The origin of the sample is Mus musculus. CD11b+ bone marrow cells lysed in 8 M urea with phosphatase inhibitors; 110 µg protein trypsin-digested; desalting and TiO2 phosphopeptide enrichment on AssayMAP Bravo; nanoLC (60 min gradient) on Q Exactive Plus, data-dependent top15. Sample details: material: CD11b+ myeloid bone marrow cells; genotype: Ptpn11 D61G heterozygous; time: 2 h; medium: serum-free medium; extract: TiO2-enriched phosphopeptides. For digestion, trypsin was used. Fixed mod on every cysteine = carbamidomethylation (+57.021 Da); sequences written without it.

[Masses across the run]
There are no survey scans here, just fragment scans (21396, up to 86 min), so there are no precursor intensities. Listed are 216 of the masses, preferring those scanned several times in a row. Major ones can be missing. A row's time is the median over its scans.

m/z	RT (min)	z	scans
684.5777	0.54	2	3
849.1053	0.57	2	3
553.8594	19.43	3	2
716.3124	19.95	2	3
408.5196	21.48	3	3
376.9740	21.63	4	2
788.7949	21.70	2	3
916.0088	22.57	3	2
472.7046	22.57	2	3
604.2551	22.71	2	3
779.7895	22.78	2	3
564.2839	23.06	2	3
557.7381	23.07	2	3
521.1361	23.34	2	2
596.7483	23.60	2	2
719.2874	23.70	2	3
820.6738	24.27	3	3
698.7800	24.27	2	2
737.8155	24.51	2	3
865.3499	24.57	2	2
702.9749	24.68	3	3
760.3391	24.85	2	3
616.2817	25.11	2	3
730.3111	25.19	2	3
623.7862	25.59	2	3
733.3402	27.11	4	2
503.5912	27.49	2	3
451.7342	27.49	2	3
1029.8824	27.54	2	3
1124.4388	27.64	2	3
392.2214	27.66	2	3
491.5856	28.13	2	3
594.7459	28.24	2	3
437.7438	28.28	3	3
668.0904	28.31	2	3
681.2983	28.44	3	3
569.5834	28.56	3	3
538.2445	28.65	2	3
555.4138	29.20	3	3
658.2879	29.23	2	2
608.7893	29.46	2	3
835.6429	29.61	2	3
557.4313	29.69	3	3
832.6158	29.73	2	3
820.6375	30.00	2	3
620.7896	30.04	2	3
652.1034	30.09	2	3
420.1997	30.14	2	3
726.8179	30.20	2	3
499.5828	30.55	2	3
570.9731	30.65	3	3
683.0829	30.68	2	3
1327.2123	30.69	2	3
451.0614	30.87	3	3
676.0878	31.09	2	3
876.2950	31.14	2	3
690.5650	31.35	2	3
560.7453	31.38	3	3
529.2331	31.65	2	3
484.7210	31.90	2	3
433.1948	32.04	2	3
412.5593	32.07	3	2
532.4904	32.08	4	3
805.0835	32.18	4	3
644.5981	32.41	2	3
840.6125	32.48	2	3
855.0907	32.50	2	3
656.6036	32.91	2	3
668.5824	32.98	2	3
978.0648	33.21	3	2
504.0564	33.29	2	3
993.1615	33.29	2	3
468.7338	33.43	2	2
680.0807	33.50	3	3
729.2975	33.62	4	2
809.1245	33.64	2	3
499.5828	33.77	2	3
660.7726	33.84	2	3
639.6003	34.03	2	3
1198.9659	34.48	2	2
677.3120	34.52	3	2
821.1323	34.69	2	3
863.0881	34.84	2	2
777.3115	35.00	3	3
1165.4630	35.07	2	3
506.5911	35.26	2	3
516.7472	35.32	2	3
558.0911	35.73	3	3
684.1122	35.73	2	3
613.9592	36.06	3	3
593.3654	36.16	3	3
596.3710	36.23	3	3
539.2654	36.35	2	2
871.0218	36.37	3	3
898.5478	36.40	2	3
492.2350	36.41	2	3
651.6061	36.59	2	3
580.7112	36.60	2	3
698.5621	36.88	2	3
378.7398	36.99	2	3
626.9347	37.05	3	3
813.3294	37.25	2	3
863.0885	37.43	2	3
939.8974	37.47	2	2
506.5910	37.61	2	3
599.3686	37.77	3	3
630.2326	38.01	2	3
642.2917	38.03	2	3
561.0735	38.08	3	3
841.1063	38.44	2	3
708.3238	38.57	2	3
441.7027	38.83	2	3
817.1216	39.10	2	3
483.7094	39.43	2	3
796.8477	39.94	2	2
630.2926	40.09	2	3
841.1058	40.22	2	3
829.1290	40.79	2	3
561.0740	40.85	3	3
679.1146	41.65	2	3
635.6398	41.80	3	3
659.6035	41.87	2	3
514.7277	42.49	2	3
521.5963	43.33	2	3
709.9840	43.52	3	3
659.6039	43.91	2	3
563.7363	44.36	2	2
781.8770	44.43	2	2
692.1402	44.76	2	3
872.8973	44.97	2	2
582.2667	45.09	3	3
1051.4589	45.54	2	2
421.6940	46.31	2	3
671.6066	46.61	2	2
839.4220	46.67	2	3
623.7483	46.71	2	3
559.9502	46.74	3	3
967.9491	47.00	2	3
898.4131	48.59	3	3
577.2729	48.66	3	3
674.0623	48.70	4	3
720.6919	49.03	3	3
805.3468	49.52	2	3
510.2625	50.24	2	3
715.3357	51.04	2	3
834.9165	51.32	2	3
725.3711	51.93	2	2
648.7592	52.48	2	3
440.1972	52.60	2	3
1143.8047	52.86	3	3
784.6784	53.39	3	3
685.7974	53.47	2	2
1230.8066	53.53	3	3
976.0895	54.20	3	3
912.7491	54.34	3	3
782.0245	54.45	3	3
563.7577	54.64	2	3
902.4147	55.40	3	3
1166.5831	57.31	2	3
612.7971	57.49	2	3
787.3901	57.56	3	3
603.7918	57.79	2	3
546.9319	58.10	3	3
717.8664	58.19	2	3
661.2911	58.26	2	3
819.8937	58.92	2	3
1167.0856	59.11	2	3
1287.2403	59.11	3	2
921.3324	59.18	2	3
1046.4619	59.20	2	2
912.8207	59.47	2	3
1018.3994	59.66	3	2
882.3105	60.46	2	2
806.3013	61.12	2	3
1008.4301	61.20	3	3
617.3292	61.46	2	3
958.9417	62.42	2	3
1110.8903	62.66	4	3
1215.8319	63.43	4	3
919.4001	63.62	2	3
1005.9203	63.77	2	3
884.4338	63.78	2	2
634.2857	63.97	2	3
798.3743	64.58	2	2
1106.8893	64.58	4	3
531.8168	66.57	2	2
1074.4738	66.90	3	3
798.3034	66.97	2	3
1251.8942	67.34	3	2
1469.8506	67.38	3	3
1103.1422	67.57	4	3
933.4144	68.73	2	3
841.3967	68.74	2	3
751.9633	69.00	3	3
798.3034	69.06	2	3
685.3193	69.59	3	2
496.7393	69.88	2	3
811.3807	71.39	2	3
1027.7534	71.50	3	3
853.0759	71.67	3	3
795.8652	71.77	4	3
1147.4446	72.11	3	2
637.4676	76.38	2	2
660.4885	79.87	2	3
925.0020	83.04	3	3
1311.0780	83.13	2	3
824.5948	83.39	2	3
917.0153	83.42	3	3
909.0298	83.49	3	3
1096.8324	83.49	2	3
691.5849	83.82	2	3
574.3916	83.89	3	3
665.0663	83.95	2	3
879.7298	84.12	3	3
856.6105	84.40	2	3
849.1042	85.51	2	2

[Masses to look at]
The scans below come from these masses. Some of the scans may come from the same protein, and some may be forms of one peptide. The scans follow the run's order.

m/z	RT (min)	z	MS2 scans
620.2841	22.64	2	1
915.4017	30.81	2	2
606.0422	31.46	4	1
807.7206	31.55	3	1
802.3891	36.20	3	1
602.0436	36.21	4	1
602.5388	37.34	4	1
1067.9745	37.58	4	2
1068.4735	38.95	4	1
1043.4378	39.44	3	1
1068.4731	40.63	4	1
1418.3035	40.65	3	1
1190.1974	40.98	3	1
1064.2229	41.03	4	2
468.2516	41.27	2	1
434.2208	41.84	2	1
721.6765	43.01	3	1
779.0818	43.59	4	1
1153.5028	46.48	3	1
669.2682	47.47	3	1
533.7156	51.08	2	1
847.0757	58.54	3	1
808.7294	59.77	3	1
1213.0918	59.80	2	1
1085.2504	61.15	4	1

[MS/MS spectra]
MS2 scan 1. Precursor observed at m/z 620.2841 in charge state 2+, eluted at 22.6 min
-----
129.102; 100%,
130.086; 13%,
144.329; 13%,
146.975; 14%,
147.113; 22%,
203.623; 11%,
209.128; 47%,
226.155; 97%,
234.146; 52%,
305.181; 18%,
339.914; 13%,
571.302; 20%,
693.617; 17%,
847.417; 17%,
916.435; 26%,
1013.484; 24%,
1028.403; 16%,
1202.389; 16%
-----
Ion assignments: 147.113 y1; 234.146 y2; 305.181 y3; 847.417 y8; 226.155 b2; 129.102 y1-H2O; 130.086 y1-NH3; 916.435 y9-H3PO4; 1013.484 y10-H3PO4; 209.128 b2-NH3; 571.302 parent-H3PO4++
Sequence: KPS[+79.9663]ELNGEASK
Confidence in the match: very high

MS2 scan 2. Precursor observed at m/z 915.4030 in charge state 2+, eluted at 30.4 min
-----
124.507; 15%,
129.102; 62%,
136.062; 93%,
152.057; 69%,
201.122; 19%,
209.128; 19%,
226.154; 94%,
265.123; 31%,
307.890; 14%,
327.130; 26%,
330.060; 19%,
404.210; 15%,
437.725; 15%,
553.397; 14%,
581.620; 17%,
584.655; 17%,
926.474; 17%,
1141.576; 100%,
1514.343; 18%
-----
Ion assignments: 265.123 y2; 226.154 b2; 926.474 b9; 1141.576 b11; 201.122 y2-CH4SO; 209.128 b2-NH3
Sequence: KPSELNGEASKS[+79.9663]QEM[+15.9949]V
Confidence in the match: low
Other candidates: KPSELNGEAS[+79.9663]KSQEM[+15.9949]V (very low); KPS[+79.9663]ELNGEASKSQEM[+15.9949]V (very low)

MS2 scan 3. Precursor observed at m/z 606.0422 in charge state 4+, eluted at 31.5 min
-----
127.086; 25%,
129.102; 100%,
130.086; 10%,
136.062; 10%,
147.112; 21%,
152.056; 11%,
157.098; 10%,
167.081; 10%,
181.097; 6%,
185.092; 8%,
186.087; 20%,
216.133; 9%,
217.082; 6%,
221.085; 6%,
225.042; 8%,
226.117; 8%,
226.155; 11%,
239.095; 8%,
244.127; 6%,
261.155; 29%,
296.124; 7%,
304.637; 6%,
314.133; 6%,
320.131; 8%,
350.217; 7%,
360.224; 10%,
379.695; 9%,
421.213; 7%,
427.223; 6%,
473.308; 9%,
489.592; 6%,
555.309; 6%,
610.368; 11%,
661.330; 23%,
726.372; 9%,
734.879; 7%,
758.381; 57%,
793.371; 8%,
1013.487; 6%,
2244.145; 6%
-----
Ion assignments: 147.112 y1; 261.155 y2; 360.224 y3; 473.308 y4; 610.368 y5; 226.155 b2; 157.098 b3++; 555.309 b5; 726.372 b7; 1013.487 b10; 129.102 y1-H2O; 130.086 y1-NH3; 244.127 y2-NH3; 734.879 y13-H3PO4++; 296.124 int(PSE-H2O); 314.133 int(PSE); 350.217 int(VHL)
Sequence: KPSELNGEASKS[+79.9663]QEM[+15.9949]VHLVNK
Confidence in the match: high
Other candidates: KPSELNGEAS[+79.9663]KSQEM[+15.9949]VHLVNK (very low)

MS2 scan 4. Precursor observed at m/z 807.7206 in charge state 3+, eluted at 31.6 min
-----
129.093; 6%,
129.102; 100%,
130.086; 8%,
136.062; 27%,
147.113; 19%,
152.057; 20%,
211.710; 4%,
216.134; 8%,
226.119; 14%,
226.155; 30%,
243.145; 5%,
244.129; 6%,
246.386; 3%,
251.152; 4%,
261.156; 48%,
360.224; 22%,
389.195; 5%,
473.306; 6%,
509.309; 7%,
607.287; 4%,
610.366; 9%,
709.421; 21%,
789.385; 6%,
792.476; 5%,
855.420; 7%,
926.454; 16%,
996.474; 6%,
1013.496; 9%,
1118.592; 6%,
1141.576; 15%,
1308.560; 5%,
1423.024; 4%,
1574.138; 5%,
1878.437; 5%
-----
Same neutral mass as scan 3, at another charge and at about the same time. The peaks in common include that scan's b2, b10, y1, y2, y3, y4 and y5.
Ion assignments: 147.113 y1; 261.156 y2; 360.224 y3; 473.306 y4; 610.366 y5; 226.155 b2; 855.420 b8; 926.454 b9; 1013.496 b10; 1141.576 b11; 129.102 y1-H2O; 130.086 y1-NH3; 243.145 y2-H2O; 244.129 y2-NH3; 792.476 y7-CH4SO; 996.474 b10-NH3; 216.134 int(SK); 251.152 int(HL)
Sequence: KPSELNGEASKS[+79.9663]QEM[+15.9949]VHLVNK
Confidence in the match: high
Other candidates: KPSELNGEAS[+79.9663]KSQEM[+15.9949]VHLVNK (very low)

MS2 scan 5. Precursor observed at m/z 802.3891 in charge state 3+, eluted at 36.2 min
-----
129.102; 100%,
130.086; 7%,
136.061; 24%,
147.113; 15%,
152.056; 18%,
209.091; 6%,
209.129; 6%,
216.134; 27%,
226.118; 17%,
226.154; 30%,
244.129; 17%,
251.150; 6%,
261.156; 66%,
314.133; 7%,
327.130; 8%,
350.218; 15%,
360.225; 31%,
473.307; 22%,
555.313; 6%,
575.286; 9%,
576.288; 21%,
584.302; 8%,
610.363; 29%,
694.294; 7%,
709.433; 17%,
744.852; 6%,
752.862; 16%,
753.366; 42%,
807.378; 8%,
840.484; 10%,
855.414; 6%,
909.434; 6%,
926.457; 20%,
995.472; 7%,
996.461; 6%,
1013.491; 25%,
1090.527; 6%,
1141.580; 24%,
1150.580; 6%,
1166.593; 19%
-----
Against scan 3, this peptide measures about 15.99 Da lighter. The peaks in common include scan 3's b2, b5, b10, y1, y2, y3, y4 and y5.
Ion assignments: 147.113 y1; 261.156 y2; 360.225 y3; 473.307 y4; 610.363 y5; 709.433 y6; 840.484 y7; 226.154 b2; 555.313 b5; 855.414 b8; 926.457 b9; 1013.491 b10; 1141.580 b11; 129.102 y1-H2O; 130.086 y1-NH3; 244.129 y2-NH3; 1166.593 y10-H3PO4; 209.129 b2-NH3; 909.434 b9-NH3; 995.472 b10-H2O; 996.461 b10-NH3; 216.134 int(SK); 251.150 int(HL); 314.133 int(PSE); 350.218 int(VHL)
Sequence: KPSELNGEASKS[+79.9663]QEMVHLVNK
Confidence in the match: very high

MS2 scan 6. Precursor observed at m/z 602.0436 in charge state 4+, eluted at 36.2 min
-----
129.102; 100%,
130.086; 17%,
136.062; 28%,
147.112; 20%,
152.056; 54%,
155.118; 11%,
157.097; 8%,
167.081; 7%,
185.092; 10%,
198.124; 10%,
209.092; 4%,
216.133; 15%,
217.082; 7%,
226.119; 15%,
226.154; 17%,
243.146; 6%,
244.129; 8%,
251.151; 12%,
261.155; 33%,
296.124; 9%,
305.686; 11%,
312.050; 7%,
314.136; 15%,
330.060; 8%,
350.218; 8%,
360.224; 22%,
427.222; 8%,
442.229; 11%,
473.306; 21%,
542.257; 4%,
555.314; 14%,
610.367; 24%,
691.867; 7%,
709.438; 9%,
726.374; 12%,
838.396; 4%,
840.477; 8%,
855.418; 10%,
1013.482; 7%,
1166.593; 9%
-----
The same neutral mass as scan 5, in a different charge state and at about the same time. Recurring here: scan 5's b10, y1, y2, y3, y4, y5, y6 and y7.
Ion assignments: 147.112 y1; 261.155 y2; 360.224 y3; 473.306 y4; 610.367 y5; 305.686 y5++; 709.438 y6; 840.477 y7; 226.154 b2; 157.097 b3++; 442.229 b4; 555.314 b5; 726.374 b7; 855.418 b8; 1013.482 b10; 129.102 y1-H2O; 130.086 y1-NH3; 243.146 y2-H2O; 244.129 y2-NH3; 1166.593 y10-H3PO4; 838.396 b8-NH3; 167.081 int(PS-H2O); 185.092 int(PS); 198.124 int(SK-H2O); 216.133 int(SK); 217.082 int(SE); 251.151 int(HL); 296.124 int(PSE-H2O); 314.136 int(PSE); 350.218 int(VHL)
Sequence: KPSELNGEASKS[+79.9663]QEMVHLVNK
Confidence in the match: high
Other candidates: KPSELNGEAS[+79.9663]KSQEMVHLVNK (very low)

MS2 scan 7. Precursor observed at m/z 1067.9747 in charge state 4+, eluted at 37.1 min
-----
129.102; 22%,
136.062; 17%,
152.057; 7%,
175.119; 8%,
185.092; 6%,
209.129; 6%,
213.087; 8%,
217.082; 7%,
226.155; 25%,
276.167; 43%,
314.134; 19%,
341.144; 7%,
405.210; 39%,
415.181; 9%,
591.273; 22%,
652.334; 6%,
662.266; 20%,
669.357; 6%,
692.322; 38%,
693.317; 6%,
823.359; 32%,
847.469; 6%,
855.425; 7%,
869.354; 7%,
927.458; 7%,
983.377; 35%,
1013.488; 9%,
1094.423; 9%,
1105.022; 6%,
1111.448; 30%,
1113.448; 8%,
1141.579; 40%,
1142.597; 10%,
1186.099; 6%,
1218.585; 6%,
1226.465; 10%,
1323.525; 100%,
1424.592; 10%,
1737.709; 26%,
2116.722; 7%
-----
Relative to scan 4, the neutral mass is about 1847.73 Da heavier. The peaks in common include scan 4's b2, b8, b10 and b11.
Ion assignments: 175.119 y1; 276.167 y2; 405.210 y3; 591.273 y5; 692.322 y6; 823.359 y7; 983.377 y8; 1111.448 y9; 1226.465 y10; 1323.525 y11; 662.266 y11++; 1424.592 y12; 1737.709 y15; 869.354 y15++; 226.155 b2; 669.357 b6; 855.425 b8; 1013.488 b10; 1141.579 b11; 1094.423 y9-NH3; 209.129 b2-NH3; 652.334 b6-NH3; 185.092 int(PS); 213.087 int(PD); 217.082 int(SE); 314.134 int(PSE); 341.144 int(PDQ); 415.181 int(PSET)
Sequence: KPSELNGEASKS[+79.9663]QEM[+15.9949]VHLVNKEPSETPDQCMTADETR
Confidence in the match: moderate
Other candidates: KPSELNGEAS[+79.9663]KSQEM[+15.9949]VHLVNKEPSETPDQCMTADETR (very low)

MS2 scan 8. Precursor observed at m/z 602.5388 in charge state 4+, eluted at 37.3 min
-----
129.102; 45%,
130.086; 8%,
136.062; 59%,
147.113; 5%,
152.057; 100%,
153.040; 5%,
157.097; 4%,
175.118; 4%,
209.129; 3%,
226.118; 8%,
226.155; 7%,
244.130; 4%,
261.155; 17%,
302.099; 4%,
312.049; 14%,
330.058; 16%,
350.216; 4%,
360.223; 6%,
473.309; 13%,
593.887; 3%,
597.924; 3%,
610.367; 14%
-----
Ion assignments: 147.113 y1; 261.155 y2; 360.223 y3; 473.309 y4; 610.367 y5; 226.155 b2; 157.097 b3++; 129.102 y1-H2O; 130.086 y1-NH3; 244.130 y2-NH3; 209.129 b2-NH3; 302.099 int(N[+0.9840]GE); 350.216 int(VHL)
Sequence: KPSELN[+0.9840]GEAS[+79.9663]KSQEMVHLVNK at M+1
Confidence in the match: high

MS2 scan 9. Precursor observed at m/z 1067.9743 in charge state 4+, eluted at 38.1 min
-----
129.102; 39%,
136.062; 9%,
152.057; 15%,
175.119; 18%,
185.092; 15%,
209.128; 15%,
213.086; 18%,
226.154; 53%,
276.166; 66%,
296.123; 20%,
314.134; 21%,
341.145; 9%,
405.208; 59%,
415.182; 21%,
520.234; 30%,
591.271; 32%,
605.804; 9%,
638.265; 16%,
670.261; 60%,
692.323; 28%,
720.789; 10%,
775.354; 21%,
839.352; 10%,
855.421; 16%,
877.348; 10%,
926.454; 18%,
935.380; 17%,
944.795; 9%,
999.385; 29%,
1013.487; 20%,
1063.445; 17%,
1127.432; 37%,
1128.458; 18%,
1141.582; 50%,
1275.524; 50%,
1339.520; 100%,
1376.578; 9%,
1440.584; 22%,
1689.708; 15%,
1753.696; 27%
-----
Relative to scan 4, the neutral mass is about 1847.73 Da heavier. Shared peaks include that scan's b2, b8, b9, b10 and b11.
Ion assignments: 175.119 y1; 276.166 y2; 405.208 y3; 520.234 y4; 591.271 y5; 692.323 y6; 839.352 y7; 999.385 y8; 1127.432 y9; 1339.520 y11; 670.261 y11++; 720.789 y12++; 1753.696 y15; 877.348 y15++; 226.154 b2; 855.421 b8; 926.454 b9; 1013.487 b10; 1141.582 b11; 775.354 y7-CH4SO; 935.380 y8-CH4SO; 1063.445 y9-CH4SO; 1275.524 y11-CH4SO; 638.265 y11-CH4SO++; 1376.578 y12-CH4SO; 209.128 b2-NH3; 605.804 b12-H3PO4++; 185.092 int(PS); 213.086 int(PD); 296.123 int(PSE-H2O); 314.134 int(PSE); 341.145 int(PDQ); 415.182 int(PSET)
Sequence: KPSELNGEASKS[+79.9663]QEMVHLVNKEPSETPDQCM[+15.9949]TADETR
Confidence in the match: high

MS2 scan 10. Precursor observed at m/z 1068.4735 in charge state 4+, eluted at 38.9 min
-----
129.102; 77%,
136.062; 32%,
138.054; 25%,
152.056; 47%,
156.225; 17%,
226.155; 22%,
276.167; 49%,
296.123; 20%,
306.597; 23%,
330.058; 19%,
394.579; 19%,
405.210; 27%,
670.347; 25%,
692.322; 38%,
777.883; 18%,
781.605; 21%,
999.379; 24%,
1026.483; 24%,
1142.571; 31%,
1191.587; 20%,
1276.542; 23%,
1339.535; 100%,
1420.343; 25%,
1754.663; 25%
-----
Ion assignments: 276.167 y2; 405.210 y3; 692.322 y6; 999.379 y8; 1339.535 y11; 226.155 b2
Sequence: KPS[+79.9663]ELN[+0.9840]GEASKSQEMVHLVNKEPSETPDQCM[+15.9949]TADETR at M+1
Confidence in the match: very low
Other candidates: KPSELNGEASKSQEMVHLVNKEPSET[+79.9663]PDQCM[+15.9949]TADETR at M+2 (very low); KPS[+79.9663]ELNGEASKSQEMVHLVNKEPSETPDQCM[+15.9949]TADETR at M+2 (very low); KPSELNGEASKSQEMVHLVNKEPS[+79.9663]ETPDQCM[+15.9949]TADETR at M+2 (very low)

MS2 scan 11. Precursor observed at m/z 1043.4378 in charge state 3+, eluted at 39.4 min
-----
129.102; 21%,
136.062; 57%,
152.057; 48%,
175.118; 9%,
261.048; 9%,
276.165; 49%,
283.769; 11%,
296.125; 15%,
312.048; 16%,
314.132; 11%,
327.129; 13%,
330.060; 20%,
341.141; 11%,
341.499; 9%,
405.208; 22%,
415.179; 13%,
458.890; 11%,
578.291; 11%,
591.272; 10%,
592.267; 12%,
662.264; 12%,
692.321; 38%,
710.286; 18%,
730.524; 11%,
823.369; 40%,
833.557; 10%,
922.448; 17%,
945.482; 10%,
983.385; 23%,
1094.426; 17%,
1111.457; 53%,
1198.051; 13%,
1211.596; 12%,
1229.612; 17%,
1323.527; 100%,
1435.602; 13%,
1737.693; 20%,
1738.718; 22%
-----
Against scan 9, the neutral mass is about 1140.58 Da lighter. Recurring here: scan 9's y1, y2, y3, y5 and y6.
Ion assignments: 175.118 y1; 276.165 y2; 405.208 y3; 591.272 y5; 692.321 y6; 823.369 y7; 983.385 y8; 1111.457 y9; 1323.527 y11; 662.264 y11++; 1737.693 y15; 1094.426 y9-NH3; 327.129 b3-H3PO4; 710.286 b6-H3PO4; 922.448 b8-H3PO4; 296.125 int(EPS-H2O); 314.132 int(EPS); 415.179 int(PSET)
Sequence: S[+79.9663]QEM[+15.9949]VHLVNKEPSETPDQCMTADETR
Confidence in the match: very high

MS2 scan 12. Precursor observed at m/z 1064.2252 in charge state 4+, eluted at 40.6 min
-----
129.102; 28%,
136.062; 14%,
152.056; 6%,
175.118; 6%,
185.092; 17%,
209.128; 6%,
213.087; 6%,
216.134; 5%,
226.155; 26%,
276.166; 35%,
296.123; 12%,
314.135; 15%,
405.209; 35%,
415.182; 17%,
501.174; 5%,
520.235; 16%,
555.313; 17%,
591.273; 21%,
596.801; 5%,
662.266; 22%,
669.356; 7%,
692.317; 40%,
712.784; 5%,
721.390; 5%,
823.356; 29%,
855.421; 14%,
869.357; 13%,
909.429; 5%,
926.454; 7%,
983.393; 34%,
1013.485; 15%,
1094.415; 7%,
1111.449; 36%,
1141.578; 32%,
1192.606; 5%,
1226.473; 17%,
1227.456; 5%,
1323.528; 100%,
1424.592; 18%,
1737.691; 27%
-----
Ion assignments: 175.118 y1; 276.166 y2; 405.209 y3; 520.235 y4; 591.273 y5; 692.317 y6; 823.356 y7; 983.393 y8; 1111.449 y9; 1226.473 y10; 1323.528 y11; 662.266 y11++; 1424.592 y12; 712.784 y12++; 1737.691 y15; 869.357 y15++; 226.155 b2; 555.313 b5; 669.356 b6; 855.421 b8; 926.454 b9; 1013.485 b10; 1141.578 b11; 1094.415 y9-NH3; 209.128 b2-NH3; 909.429 b9-NH3; 185.092 int(PS); 213.087 int(PD); 216.134 int(SK); 296.123 int(PSE-H2O); 314.135 int(PSE); 415.182 int(PSET); 501.174 int(PDQC)
Sequence: KPSELNGEASKS[+79.9663]QEMVHLVNKEPSETPDQCMTADETR at M+1
Confidence in the match: high
Other candidates: KPSELNGEAS[+79.9663]KSQEMVHLVNKEPSETPDQCMTADETR at M+1 (very low)

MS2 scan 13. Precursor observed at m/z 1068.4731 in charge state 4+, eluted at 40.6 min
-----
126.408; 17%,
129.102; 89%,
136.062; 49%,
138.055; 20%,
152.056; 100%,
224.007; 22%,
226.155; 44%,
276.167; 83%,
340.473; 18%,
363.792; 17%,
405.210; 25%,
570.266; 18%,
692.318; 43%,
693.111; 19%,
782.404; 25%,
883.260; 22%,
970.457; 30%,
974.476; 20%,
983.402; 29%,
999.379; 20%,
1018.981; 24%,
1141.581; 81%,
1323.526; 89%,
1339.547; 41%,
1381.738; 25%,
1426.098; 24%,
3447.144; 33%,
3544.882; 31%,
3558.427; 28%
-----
Ion assignments: 276.167 y2; 405.210 y3; 692.318 y6; 983.402 y8; 1323.526 y11; 226.155 b2
Sequence: KPSELN[+0.9840]GEASKS[+79.9663]QEM[+15.9949]VHLVNKEPSETPDQCMTADETR at M+1
Confidence in the match: very low
Other candidates: KPSELNGEASKSQEM[+15.9949]VHLVNKEPSET[+79.9663]PDQCMTADETR at M+2 (very low); KPSELNGEASKSQEM[+15.9949]VHLVNKEPS[+79.9663]ETPDQCMTADETR at M+2 (very low); KPSELNGEASKS[+79.9663]QEM[+15.9949]VHLVN[+0.9840]KEPSETPDQCMTADETR at M+1 (very low)

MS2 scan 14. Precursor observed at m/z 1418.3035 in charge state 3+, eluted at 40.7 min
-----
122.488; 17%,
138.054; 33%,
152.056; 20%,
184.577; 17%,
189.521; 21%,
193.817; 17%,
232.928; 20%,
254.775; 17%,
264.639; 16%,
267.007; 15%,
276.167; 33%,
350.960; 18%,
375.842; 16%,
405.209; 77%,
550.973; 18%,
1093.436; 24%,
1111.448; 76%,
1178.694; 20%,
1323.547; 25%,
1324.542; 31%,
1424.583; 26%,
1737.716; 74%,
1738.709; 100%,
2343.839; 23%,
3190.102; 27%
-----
Ion assignments: 276.167 y2; 405.209 y3; 1111.448 y9; 1323.547 y11; 1424.583 y12; 1737.716 y15; 1093.436 b10; 1324.542 y11 iso1; 1738.709 y15 iso1
Sequence: KPS[+79.9663]ELNGEASKSQEMVHLVNKEPSETPDQCMTADETR
Confidence in the match: very low
Other candidates: KPSELNGEASKS[+79.9663]QEMVHLVNKEPSETPDQCMTADETR (very low); KPSELNGEAS[+79.9663]KSQEMVHLVNKEPSETPDQCMTADETR (very low)

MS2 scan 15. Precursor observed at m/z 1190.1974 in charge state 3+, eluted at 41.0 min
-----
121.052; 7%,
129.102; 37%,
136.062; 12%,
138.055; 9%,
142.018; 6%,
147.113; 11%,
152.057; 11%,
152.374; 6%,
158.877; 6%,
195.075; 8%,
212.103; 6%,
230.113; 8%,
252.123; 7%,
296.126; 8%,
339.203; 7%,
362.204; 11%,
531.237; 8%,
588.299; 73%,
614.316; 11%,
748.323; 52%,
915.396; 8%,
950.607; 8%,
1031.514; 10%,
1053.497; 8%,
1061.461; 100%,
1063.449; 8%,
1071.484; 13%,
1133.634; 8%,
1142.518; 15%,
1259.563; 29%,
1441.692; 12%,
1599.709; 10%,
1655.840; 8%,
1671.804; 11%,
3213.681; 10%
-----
Ion assignments: 147.113 y1; 362.204 y3; 588.299 y5; 748.323 y6; 1061.461 y9; 531.237 y9++; 1259.563 y11; 614.316 b6; 915.396 b9; 1071.484 b11; 1142.518 b12; 1671.804 b17; 129.102 y1-H2O; 1599.709 y15-H3PO4; 339.203 b3-H2O; 1053.497 b11-H2O; 212.103 int(TQ-H2O); 230.113 int(TQ)
Sequence: KVEEGAEGDGVASNTQVQASALS[+79.9663]PTPSECPESQK at M+1
Confidence in the match: moderate
Other candidates: KVEEGAEGDGVASNTQVQAS[+79.9663]ALSPTPSECPESQK at M+1 (very low)

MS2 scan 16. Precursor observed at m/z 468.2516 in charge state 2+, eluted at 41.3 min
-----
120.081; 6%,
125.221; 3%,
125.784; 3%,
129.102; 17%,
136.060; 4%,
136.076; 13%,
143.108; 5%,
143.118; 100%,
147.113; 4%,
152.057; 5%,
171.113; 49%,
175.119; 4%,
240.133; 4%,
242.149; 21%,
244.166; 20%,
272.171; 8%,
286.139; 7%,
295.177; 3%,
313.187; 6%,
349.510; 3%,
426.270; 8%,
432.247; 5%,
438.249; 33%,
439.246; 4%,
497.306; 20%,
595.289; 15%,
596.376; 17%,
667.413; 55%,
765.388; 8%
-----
Ion assignments: 147.113 y1; 244.166 y2; 595.289 y5; 765.388 y7; 171.113 b2; 242.149 b3; 129.102 y1-H2O; 313.187 y3-H3PO4; 426.270 y4-H3PO4; 497.306 y5-H3PO4; 596.376 y6-H3PO4; 667.413 y7-H3PO4; 143.118 a2
Sequence: AVAVALS[+79.9663]PK
Confidence in the match: very high

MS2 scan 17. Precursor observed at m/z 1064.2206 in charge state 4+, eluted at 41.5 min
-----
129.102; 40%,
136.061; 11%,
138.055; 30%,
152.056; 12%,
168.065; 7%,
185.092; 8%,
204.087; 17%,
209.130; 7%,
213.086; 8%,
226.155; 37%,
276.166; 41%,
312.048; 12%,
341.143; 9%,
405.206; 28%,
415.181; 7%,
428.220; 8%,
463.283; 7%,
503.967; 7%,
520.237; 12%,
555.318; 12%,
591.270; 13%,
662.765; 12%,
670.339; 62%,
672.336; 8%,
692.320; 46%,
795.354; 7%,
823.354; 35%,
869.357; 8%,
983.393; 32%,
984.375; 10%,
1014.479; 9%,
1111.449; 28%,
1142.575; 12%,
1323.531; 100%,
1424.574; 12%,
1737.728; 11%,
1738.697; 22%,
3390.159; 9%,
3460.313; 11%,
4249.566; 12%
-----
Against scan 9, this peptide measures about 15.01 Da lighter. The peaks in common include that scan's b2, y2, y3, y4, y5 and y6.
Ion assignments: 276.166 y2; 405.206 y3; 520.237 y4; 591.270 y5; 692.320 y6; 823.354 y7; 983.393 y8; 1111.449 y9; 1323.531 y11; 1424.574 y12; 869.357 y15++; 226.155 b2; 555.318 b5; 670.339 b6; 209.130 b2-NH3; 185.092 int(PS); 213.086 int(PD); 341.143 int(PDQ); 415.181 int(ELN[+0.9840]G)
Sequence: KPSELN[+0.9840]GEAS[+79.9663]KSQEMVHLVNKEPSETPDQCMTADETR
Confidence in the match: high

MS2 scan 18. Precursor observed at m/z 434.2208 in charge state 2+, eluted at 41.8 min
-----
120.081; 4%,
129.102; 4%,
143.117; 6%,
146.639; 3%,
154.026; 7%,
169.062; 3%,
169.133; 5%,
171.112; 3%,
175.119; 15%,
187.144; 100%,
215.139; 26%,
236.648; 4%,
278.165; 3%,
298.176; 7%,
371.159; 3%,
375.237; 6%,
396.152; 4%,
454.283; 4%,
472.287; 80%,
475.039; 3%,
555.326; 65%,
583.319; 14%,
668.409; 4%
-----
Ion assignments: 175.119 y1; 375.237 y3; 472.287 y4; 236.648 y4++; 215.139 b2; 396.152 b3; 555.326 y5-H3PO4; 278.165 y5-H3PO4++; 668.409 y6-H3PO4; 298.176 b3-H3PO4; 187.144 a2
Sequence: TLT[+79.9663]PSLR
Confidence in the match: very high

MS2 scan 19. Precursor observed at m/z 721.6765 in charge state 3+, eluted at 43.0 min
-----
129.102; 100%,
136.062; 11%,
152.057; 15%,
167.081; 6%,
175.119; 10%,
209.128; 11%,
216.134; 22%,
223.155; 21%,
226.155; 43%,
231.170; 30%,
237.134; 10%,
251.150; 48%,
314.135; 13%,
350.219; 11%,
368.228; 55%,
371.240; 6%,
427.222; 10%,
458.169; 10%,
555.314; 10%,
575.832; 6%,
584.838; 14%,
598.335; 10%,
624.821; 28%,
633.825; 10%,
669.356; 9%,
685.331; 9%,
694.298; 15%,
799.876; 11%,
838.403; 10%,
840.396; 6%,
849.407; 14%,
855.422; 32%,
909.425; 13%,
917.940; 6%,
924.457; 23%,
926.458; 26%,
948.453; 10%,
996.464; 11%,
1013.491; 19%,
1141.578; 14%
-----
Against scan 6, the neutral mass is about 242.14 Da lighter. Recurring here: that scan's b2, b5, b8 and b10. Shifted by that mass: scan 6's y4 to 231.170 (y2 here), y5 to 368.228 (y3 here), y7 to 598.335 (y5 here).
Ion assignments: 231.170 y2; 368.228 y3; 598.335 y5; 226.155 b2; 555.314 b5; 669.356 b6; 855.422 b8; 926.458 b9; 1013.491 b10; 1141.578 b11; 350.219 y3-H2O; 924.457 y8-H3PO4; 209.128 b2-NH3; 909.425 b9-NH3; 996.464 b10-NH3; 799.876 b15-H3PO4++; 849.407 b16-H3PO4++; 917.940 b17-H3PO4++; 216.134 int(SK); 223.155 int(HL-CO); 237.134 int(VH); 251.150 int(HL); 314.135 int(PSE); 427.222 int(PSEL)
Sequence: KPSELNGEASKS[+79.9663]QEMVHLV
Confidence in the match: very high

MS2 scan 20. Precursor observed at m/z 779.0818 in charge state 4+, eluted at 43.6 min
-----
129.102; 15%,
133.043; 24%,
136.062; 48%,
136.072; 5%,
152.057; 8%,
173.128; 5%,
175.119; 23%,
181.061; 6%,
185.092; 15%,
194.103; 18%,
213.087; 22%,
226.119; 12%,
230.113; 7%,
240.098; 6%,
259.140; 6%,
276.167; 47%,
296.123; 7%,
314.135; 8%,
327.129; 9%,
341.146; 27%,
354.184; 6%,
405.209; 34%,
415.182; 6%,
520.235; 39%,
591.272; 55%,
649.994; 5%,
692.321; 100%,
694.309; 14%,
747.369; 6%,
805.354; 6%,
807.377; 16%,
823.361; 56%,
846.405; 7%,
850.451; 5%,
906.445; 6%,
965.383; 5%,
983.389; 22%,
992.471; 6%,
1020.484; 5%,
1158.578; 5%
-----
Ion assignments: 175.119 y1; 276.167 y2; 405.209 y3; 520.235 y4; 591.272 y5; 692.321 y6; 823.361 y7; 983.389 y8; 259.140 y2-NH3; 194.103 y3-H2O++; 805.354 y7-H2O; 965.383 y8-H2O; 327.129 b3-H3PO4; 807.377 b7-H3PO4; 906.445 b8-H3PO4; 1020.484 b9-H3PO4; 846.405 b15-H3PO4++; 185.092 int(PS); 213.087 int(PD); 296.123 int(EPS-H2O); 314.135 int(EPS); 341.146 int(PDQ); 415.182 int(PSET); 133.043 imm. C(cam)
Sequence: S[+79.9663]QEMVHLVNKEPSETPDQCMTADETR at M+1
Confidence in the match: very high

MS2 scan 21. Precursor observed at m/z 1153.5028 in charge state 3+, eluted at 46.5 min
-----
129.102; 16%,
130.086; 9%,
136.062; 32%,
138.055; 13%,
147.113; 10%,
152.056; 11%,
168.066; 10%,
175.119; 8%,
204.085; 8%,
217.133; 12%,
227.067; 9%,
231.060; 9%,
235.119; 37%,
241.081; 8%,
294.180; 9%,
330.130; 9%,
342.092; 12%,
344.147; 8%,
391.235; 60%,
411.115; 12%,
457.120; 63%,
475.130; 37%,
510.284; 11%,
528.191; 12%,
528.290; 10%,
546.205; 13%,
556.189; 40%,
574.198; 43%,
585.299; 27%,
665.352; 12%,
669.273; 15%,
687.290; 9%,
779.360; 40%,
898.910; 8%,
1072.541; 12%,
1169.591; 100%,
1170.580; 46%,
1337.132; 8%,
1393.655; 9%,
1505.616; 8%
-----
Ion assignments: 147.113 y1; 294.180 y2; 391.235 y3; 528.290 y4; 665.352 y5; 1072.541 y8; 1169.591 y9; 585.299 y9++; 475.130 b4; 574.198 b5; 687.290 b6; 129.102 y1-H2O; 130.086 y1-NH3; 510.284 y4-H2O; 898.910 y14-H2O++; 1337.132 y22-H3PO4++; 1393.655 y23-H3PO4++; 227.067 b2-H2O; 342.092 b3-H2O; 457.120 b4-H2O; 556.189 b5-H2O; 669.273 b6-H2O; 546.205 a5; 231.060 int(DD); 235.119 int(PH); 330.130 int(DDV); 779.360 int(PPFYHH)
Sequence: EDDDVIVNKPHVS[+79.9663]DEEEEEPPFYHHPFK at M+1
Confidence in the match: high

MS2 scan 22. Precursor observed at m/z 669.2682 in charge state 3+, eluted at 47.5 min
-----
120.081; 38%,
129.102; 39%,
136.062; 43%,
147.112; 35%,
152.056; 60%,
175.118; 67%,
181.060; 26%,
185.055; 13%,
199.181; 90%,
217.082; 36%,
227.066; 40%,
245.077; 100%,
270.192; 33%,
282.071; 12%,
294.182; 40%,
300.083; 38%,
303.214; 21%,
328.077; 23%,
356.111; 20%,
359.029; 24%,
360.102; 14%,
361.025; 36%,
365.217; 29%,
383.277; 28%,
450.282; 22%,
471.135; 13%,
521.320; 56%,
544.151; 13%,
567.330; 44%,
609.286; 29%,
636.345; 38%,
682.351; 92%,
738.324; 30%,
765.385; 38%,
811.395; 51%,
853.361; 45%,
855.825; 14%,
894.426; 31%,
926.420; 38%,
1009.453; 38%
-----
Ion assignments: 147.112 y1; 294.182 y2; 365.217 y3; 609.286 y5; 738.324 y6; 853.361 y7; 270.192 b2; 383.277 b3; 129.102 y1-H2O; 567.330 b5-H3PO4; 682.351 b6-H3PO4; 811.395 b7-H3PO4; 926.420 b8-H3PO4; 360.102 int(DDE); 120.081 imm. F
Sequence: RILS[+79.9663]DDEDEDEEDAFK
Confidence in the match: very high

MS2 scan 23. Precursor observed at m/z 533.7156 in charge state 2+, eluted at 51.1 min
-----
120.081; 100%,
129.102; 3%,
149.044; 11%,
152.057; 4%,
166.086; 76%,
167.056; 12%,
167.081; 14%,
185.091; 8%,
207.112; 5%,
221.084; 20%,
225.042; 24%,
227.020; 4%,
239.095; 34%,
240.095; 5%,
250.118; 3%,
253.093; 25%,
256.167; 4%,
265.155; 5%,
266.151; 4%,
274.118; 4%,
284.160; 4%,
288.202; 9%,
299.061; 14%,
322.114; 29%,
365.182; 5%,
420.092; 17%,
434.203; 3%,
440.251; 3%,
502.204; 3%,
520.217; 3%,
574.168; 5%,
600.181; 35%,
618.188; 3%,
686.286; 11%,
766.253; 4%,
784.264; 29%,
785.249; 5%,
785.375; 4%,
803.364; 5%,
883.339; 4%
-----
Ion assignments: 166.086 y1; 265.155 y2; 253.093 b2; 420.092 b3; 618.188 b5; 322.114 b3-H3PO4; 520.217 b5-H3PO4; 600.181 b5-H2O; 784.264 b7-H2O; 803.364 b8-H3PO4; 883.339 b8-H2O; 167.081 int(PS-H2O); 185.091 int(PS); 266.151 int(PSV-H2O); 284.160 int(PSV); 120.081 imm. F
Sequence: DHS[+79.9663]PTPSVF
Confidence in the match: very high

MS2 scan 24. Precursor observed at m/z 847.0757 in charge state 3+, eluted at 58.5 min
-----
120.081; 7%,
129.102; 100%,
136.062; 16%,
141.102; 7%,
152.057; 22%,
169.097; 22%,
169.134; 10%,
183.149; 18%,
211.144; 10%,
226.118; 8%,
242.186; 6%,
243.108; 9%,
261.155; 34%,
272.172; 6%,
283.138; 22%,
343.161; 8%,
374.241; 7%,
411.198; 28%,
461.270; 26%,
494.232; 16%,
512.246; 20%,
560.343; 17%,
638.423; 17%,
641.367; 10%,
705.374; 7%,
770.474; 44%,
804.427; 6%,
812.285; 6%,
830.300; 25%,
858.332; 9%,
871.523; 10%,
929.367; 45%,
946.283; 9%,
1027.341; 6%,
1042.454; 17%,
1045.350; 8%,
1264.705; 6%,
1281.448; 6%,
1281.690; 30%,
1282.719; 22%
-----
Ion assignments: 261.155 y2; 374.241 y3; 461.270 y4; 560.343 y5; 770.474 y7; 871.523 y8; 946.283 b8; 1045.350 b9; 1027.341 b9-H2O; 283.138 int(PAN); 411.198 int(PANQ); 512.246 int(PANQT); 638.423 int(PIVSLK)
Sequence: ATS[+79.9663]DTCTEVIVPANQTPIVSLKN at M+1
Confidence in the match: very low
Other candidates: ATSDT[+79.9663]CTEVIVPANQTPIVSLKN at M+1 (very low); AT[+79.9663]SDTCTEVIVPANQTPIVSLKN at M+1 (very low); ATSDTCT[+79.9663]EVIVPANQTPIVSLKN at M+1 (very low)

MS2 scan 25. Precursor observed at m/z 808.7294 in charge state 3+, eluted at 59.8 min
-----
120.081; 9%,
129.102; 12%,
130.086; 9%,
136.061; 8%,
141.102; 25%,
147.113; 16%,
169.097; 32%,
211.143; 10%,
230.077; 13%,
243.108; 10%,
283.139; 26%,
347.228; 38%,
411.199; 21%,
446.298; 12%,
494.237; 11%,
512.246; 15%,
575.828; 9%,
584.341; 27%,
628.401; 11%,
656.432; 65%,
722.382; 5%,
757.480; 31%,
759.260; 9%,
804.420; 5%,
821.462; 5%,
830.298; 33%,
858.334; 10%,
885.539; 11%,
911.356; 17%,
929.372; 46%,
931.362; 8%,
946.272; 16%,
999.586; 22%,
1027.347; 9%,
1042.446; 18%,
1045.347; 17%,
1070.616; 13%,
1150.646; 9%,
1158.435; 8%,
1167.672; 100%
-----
Ion assignments: 147.113 y1; 347.228 y3; 446.298 y4; 656.432 y6; 757.480 y7; 885.539 y8; 999.586 y9; 1070.616 y10; 1167.672 y11; 584.341 y11++; 1045.347 b9; 1158.435 b10; 129.102 y1-H2O; 130.086 y1-NH3; 1150.646 y11-NH3; 575.828 y11-NH3++; 1027.347 b9-H2O; 141.102 int(PA-CO); 169.097 int(PA); 211.143 int(PI); 243.108 int(NQ); 283.139 int(PAN); 411.199 int(PANQ); 512.246 int(PANQT)
Sequence: ATS[+79.9663]DTCTEVIVPANQTPIVSLK
Confidence in the match: low
Other candidates: AT[+79.9663]SDTCTEVIVPANQTPIVSLK (very low); ATSDT[+79.9663]CTEVIVPANQTPIVSLK (very low); ATSDTCT[+79.9663]EVIVPANQTPIVSLK (very low)

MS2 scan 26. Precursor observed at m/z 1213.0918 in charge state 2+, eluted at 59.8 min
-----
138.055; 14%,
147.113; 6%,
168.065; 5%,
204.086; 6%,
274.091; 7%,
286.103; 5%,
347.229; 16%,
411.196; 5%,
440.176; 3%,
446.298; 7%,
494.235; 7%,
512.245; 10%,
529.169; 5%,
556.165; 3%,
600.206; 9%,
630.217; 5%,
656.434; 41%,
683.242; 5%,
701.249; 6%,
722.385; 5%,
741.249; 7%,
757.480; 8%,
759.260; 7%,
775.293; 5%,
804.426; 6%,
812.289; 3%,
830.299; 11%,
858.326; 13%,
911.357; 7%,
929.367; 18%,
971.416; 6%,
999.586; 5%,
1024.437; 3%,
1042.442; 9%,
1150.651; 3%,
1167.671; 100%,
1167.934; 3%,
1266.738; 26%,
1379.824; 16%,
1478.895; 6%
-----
Ion assignments: 147.113 y1; 347.229 y3; 446.298 y4; 656.434 y6; 757.480 y7; 999.586 y9; 1167.671 y11; 1266.738 y12; 1379.824 y13; 1478.895 y14; 556.165 b5; 1150.651 y11-NH3; 411.196 int(PANQ); 512.245 int(PANQT)
Sequence: ATS[+79.9663]DTCTEVIVPANQTPIVSLK at M+1
Confidence in the match: low
Other candidates: ATSDT[+79.9663]CTEVIVPANQTPIVSLK at M+1 (very low); AT[+79.9663]SDTCTEVIVPANQTPIVSLK at M+1 (very low)

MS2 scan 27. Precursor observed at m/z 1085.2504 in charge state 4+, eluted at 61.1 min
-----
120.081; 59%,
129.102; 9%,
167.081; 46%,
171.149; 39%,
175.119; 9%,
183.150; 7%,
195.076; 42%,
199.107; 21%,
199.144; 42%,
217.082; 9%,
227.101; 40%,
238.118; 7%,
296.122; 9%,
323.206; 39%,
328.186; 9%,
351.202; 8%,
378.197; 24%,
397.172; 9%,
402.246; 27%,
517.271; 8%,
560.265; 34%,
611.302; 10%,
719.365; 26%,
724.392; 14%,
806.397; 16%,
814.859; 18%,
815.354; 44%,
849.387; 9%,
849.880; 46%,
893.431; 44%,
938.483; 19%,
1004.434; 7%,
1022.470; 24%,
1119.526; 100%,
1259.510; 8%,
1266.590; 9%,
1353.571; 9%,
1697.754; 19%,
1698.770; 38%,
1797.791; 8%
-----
Ion assignments: 175.119 y1; 402.246 y3; 517.271 y4; 719.365 y6; 806.397 y7; 893.431 y8; 1022.470 y9; 1119.526 y10; 560.265 y10++; 1266.590 y11; 1797.791 y16; 199.144 b2; 328.186 b3; 938.483 b9-H2O; 171.149 a2; 199.107 int(TP); 217.082 int(SE); 227.101 int(EP); 120.081 imm. F
Sequence: VVEPSETLTIVSETPTEVHPEPS[+79.9663]PSTMDFPESSTTDVQR at M+2
Confidence in the match: very low
Other candidates: VVEPS[+79.9663]ETLTIVSETPTEVHPEPSPSTMDFPESSTTDVQR at M+2 (very low); VVEPSETLTIVSET[+79.9663]PTEVHPEPSPSTMDFPESSTTDVQR at M+2 (very low); VVEPSETLTIVS[+79.9663]ETPTEVHPEPSPSTMDFPESSTTDVQR at M+2 (very low)

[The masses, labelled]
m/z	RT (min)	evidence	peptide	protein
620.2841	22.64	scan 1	KPS[+79.9663]ELNGEASK	Cd44
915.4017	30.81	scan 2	KPSELNGEASKS[+79.9663]QEM[+15.9949]V (only a guess)	Cd44, if the peptide is right
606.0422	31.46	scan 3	KPSELNGEASKS[+79.9663]QEM[+15.9949]VHLVNK (site uncertain)	Cd44
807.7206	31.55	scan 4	KPSELNGEASKS[+79.9663]QEM[+15.9949]VHLVNK (site uncertain)	Cd44
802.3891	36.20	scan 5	KPSELNGEASKS[+79.9663]QEMVHLVNK	Cd44
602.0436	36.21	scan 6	KPSELNGEASKS[+79.9663]QEMVHLVNK (site uncertain)	Cd44
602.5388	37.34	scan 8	KPSELN[+0.9840]GEAS[+79.9663]KSQEMVHLVNK at M+1	Cd44
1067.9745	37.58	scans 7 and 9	KPSELNGEASKS[+79.9663]QEMVHLVNKEPSETPDQCM[+15.9949]TADETR	Cd44
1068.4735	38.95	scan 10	KPS[+79.9663]ELN[+0.9840]GEASKSQEMVHLVNKEPSETPDQCM[+15.9949]TADETR at M+1 (only a guess)	Cd44, if the peptide is right
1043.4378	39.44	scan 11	S[+79.9663]QEM[+15.9949]VHLVNKEPSETPDQCMTADETR	Cd44
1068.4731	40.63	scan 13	KPSELN[+0.9840]GEASKS[+79.9663]QEM[+15.9949]VHLVNKEPSETPDQCMTADETR at M+1 (only a guess)	Cd44, if the peptide is right
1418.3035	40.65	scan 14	KPS[+79.9663]ELNGEASKSQEMVHLVNKEPSETPDQCMTADETR (only a guess)	Cd44, if the peptide is right
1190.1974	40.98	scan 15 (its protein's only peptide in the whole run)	KVEEGAEGDGVASNTQVQASALS[+79.9663]PTPSECPESQK at M+1 (site uncertain)	Ogfr (rests on one peptide)
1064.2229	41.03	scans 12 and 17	KPSELN[+0.9840]GEAS[+79.9663]KSQEMVHLVNKEPSETPDQCMTADETR	Cd44
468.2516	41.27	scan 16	AVAVALS[+79.9663]PK	Son
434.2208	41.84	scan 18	TLT[+79.9663]PSLR	Zc3h13
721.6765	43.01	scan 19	KPSELNGEASKS[+79.9663]QEMVHLV	Cd44
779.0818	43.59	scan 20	S[+79.9663]QEMVHLVNKEPSETPDQCMTADETR at M+1	Cd44
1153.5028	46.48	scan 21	EDDDVIVNKPHVS[+79.9663]DEEEEEPPFYHHPFK at M+1	Son
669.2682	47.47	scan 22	RILS[+79.9663]DDEDEDEEDAFK	Ercc6l
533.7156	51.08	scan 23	DHS[+79.9663]PTPSVF	Fip1l1
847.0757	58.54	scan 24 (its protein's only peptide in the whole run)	ATS[+79.9663]DTCTEVIVPANQTPIVSLKN at M+1 (site uncertain)	Ptafr (rests on one peptide)
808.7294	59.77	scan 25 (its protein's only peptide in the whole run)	ATS[+79.9663]DTCTEVIVPANQTPIVSLK (site uncertain)	Ptafr (rests on one peptide)
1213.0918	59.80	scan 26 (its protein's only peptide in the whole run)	ATS[+79.9663]DTCTEVIVPANQTPIVSLK at M+1 (site uncertain)	Ptafr (rests on one peptide)
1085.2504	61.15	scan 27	VVEPSETLTIVSETPTEVHPEPS[+79.9663]PSTMDFPESSTTDVQR at M+2 (only a guess)	Son, if the peptide is right

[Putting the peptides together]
- Scans 1, 3, 4, 5, 6, 7, 8, 9, 11, 12, 17, 19 and 20: 5 peptides of CD44 antigen (Cd44, P15379). These scans cover residues 731-767 of its 778 residues. Scans 2, 10, 13 and 14 may belong here too.
- Scans 16 and 21: 2 peptides of Protein SON (Son, Q9QX47). These scans cover residues 1717-1725 and 2135-2162 of its 2444 residues. Scan 27 may belong here too.
- Scans 24, 25 and 26: 2 peptides of Platelet-activating factor receptor (Ptafr, Q62035). These scans cover residues 319-341 of its 341 residues.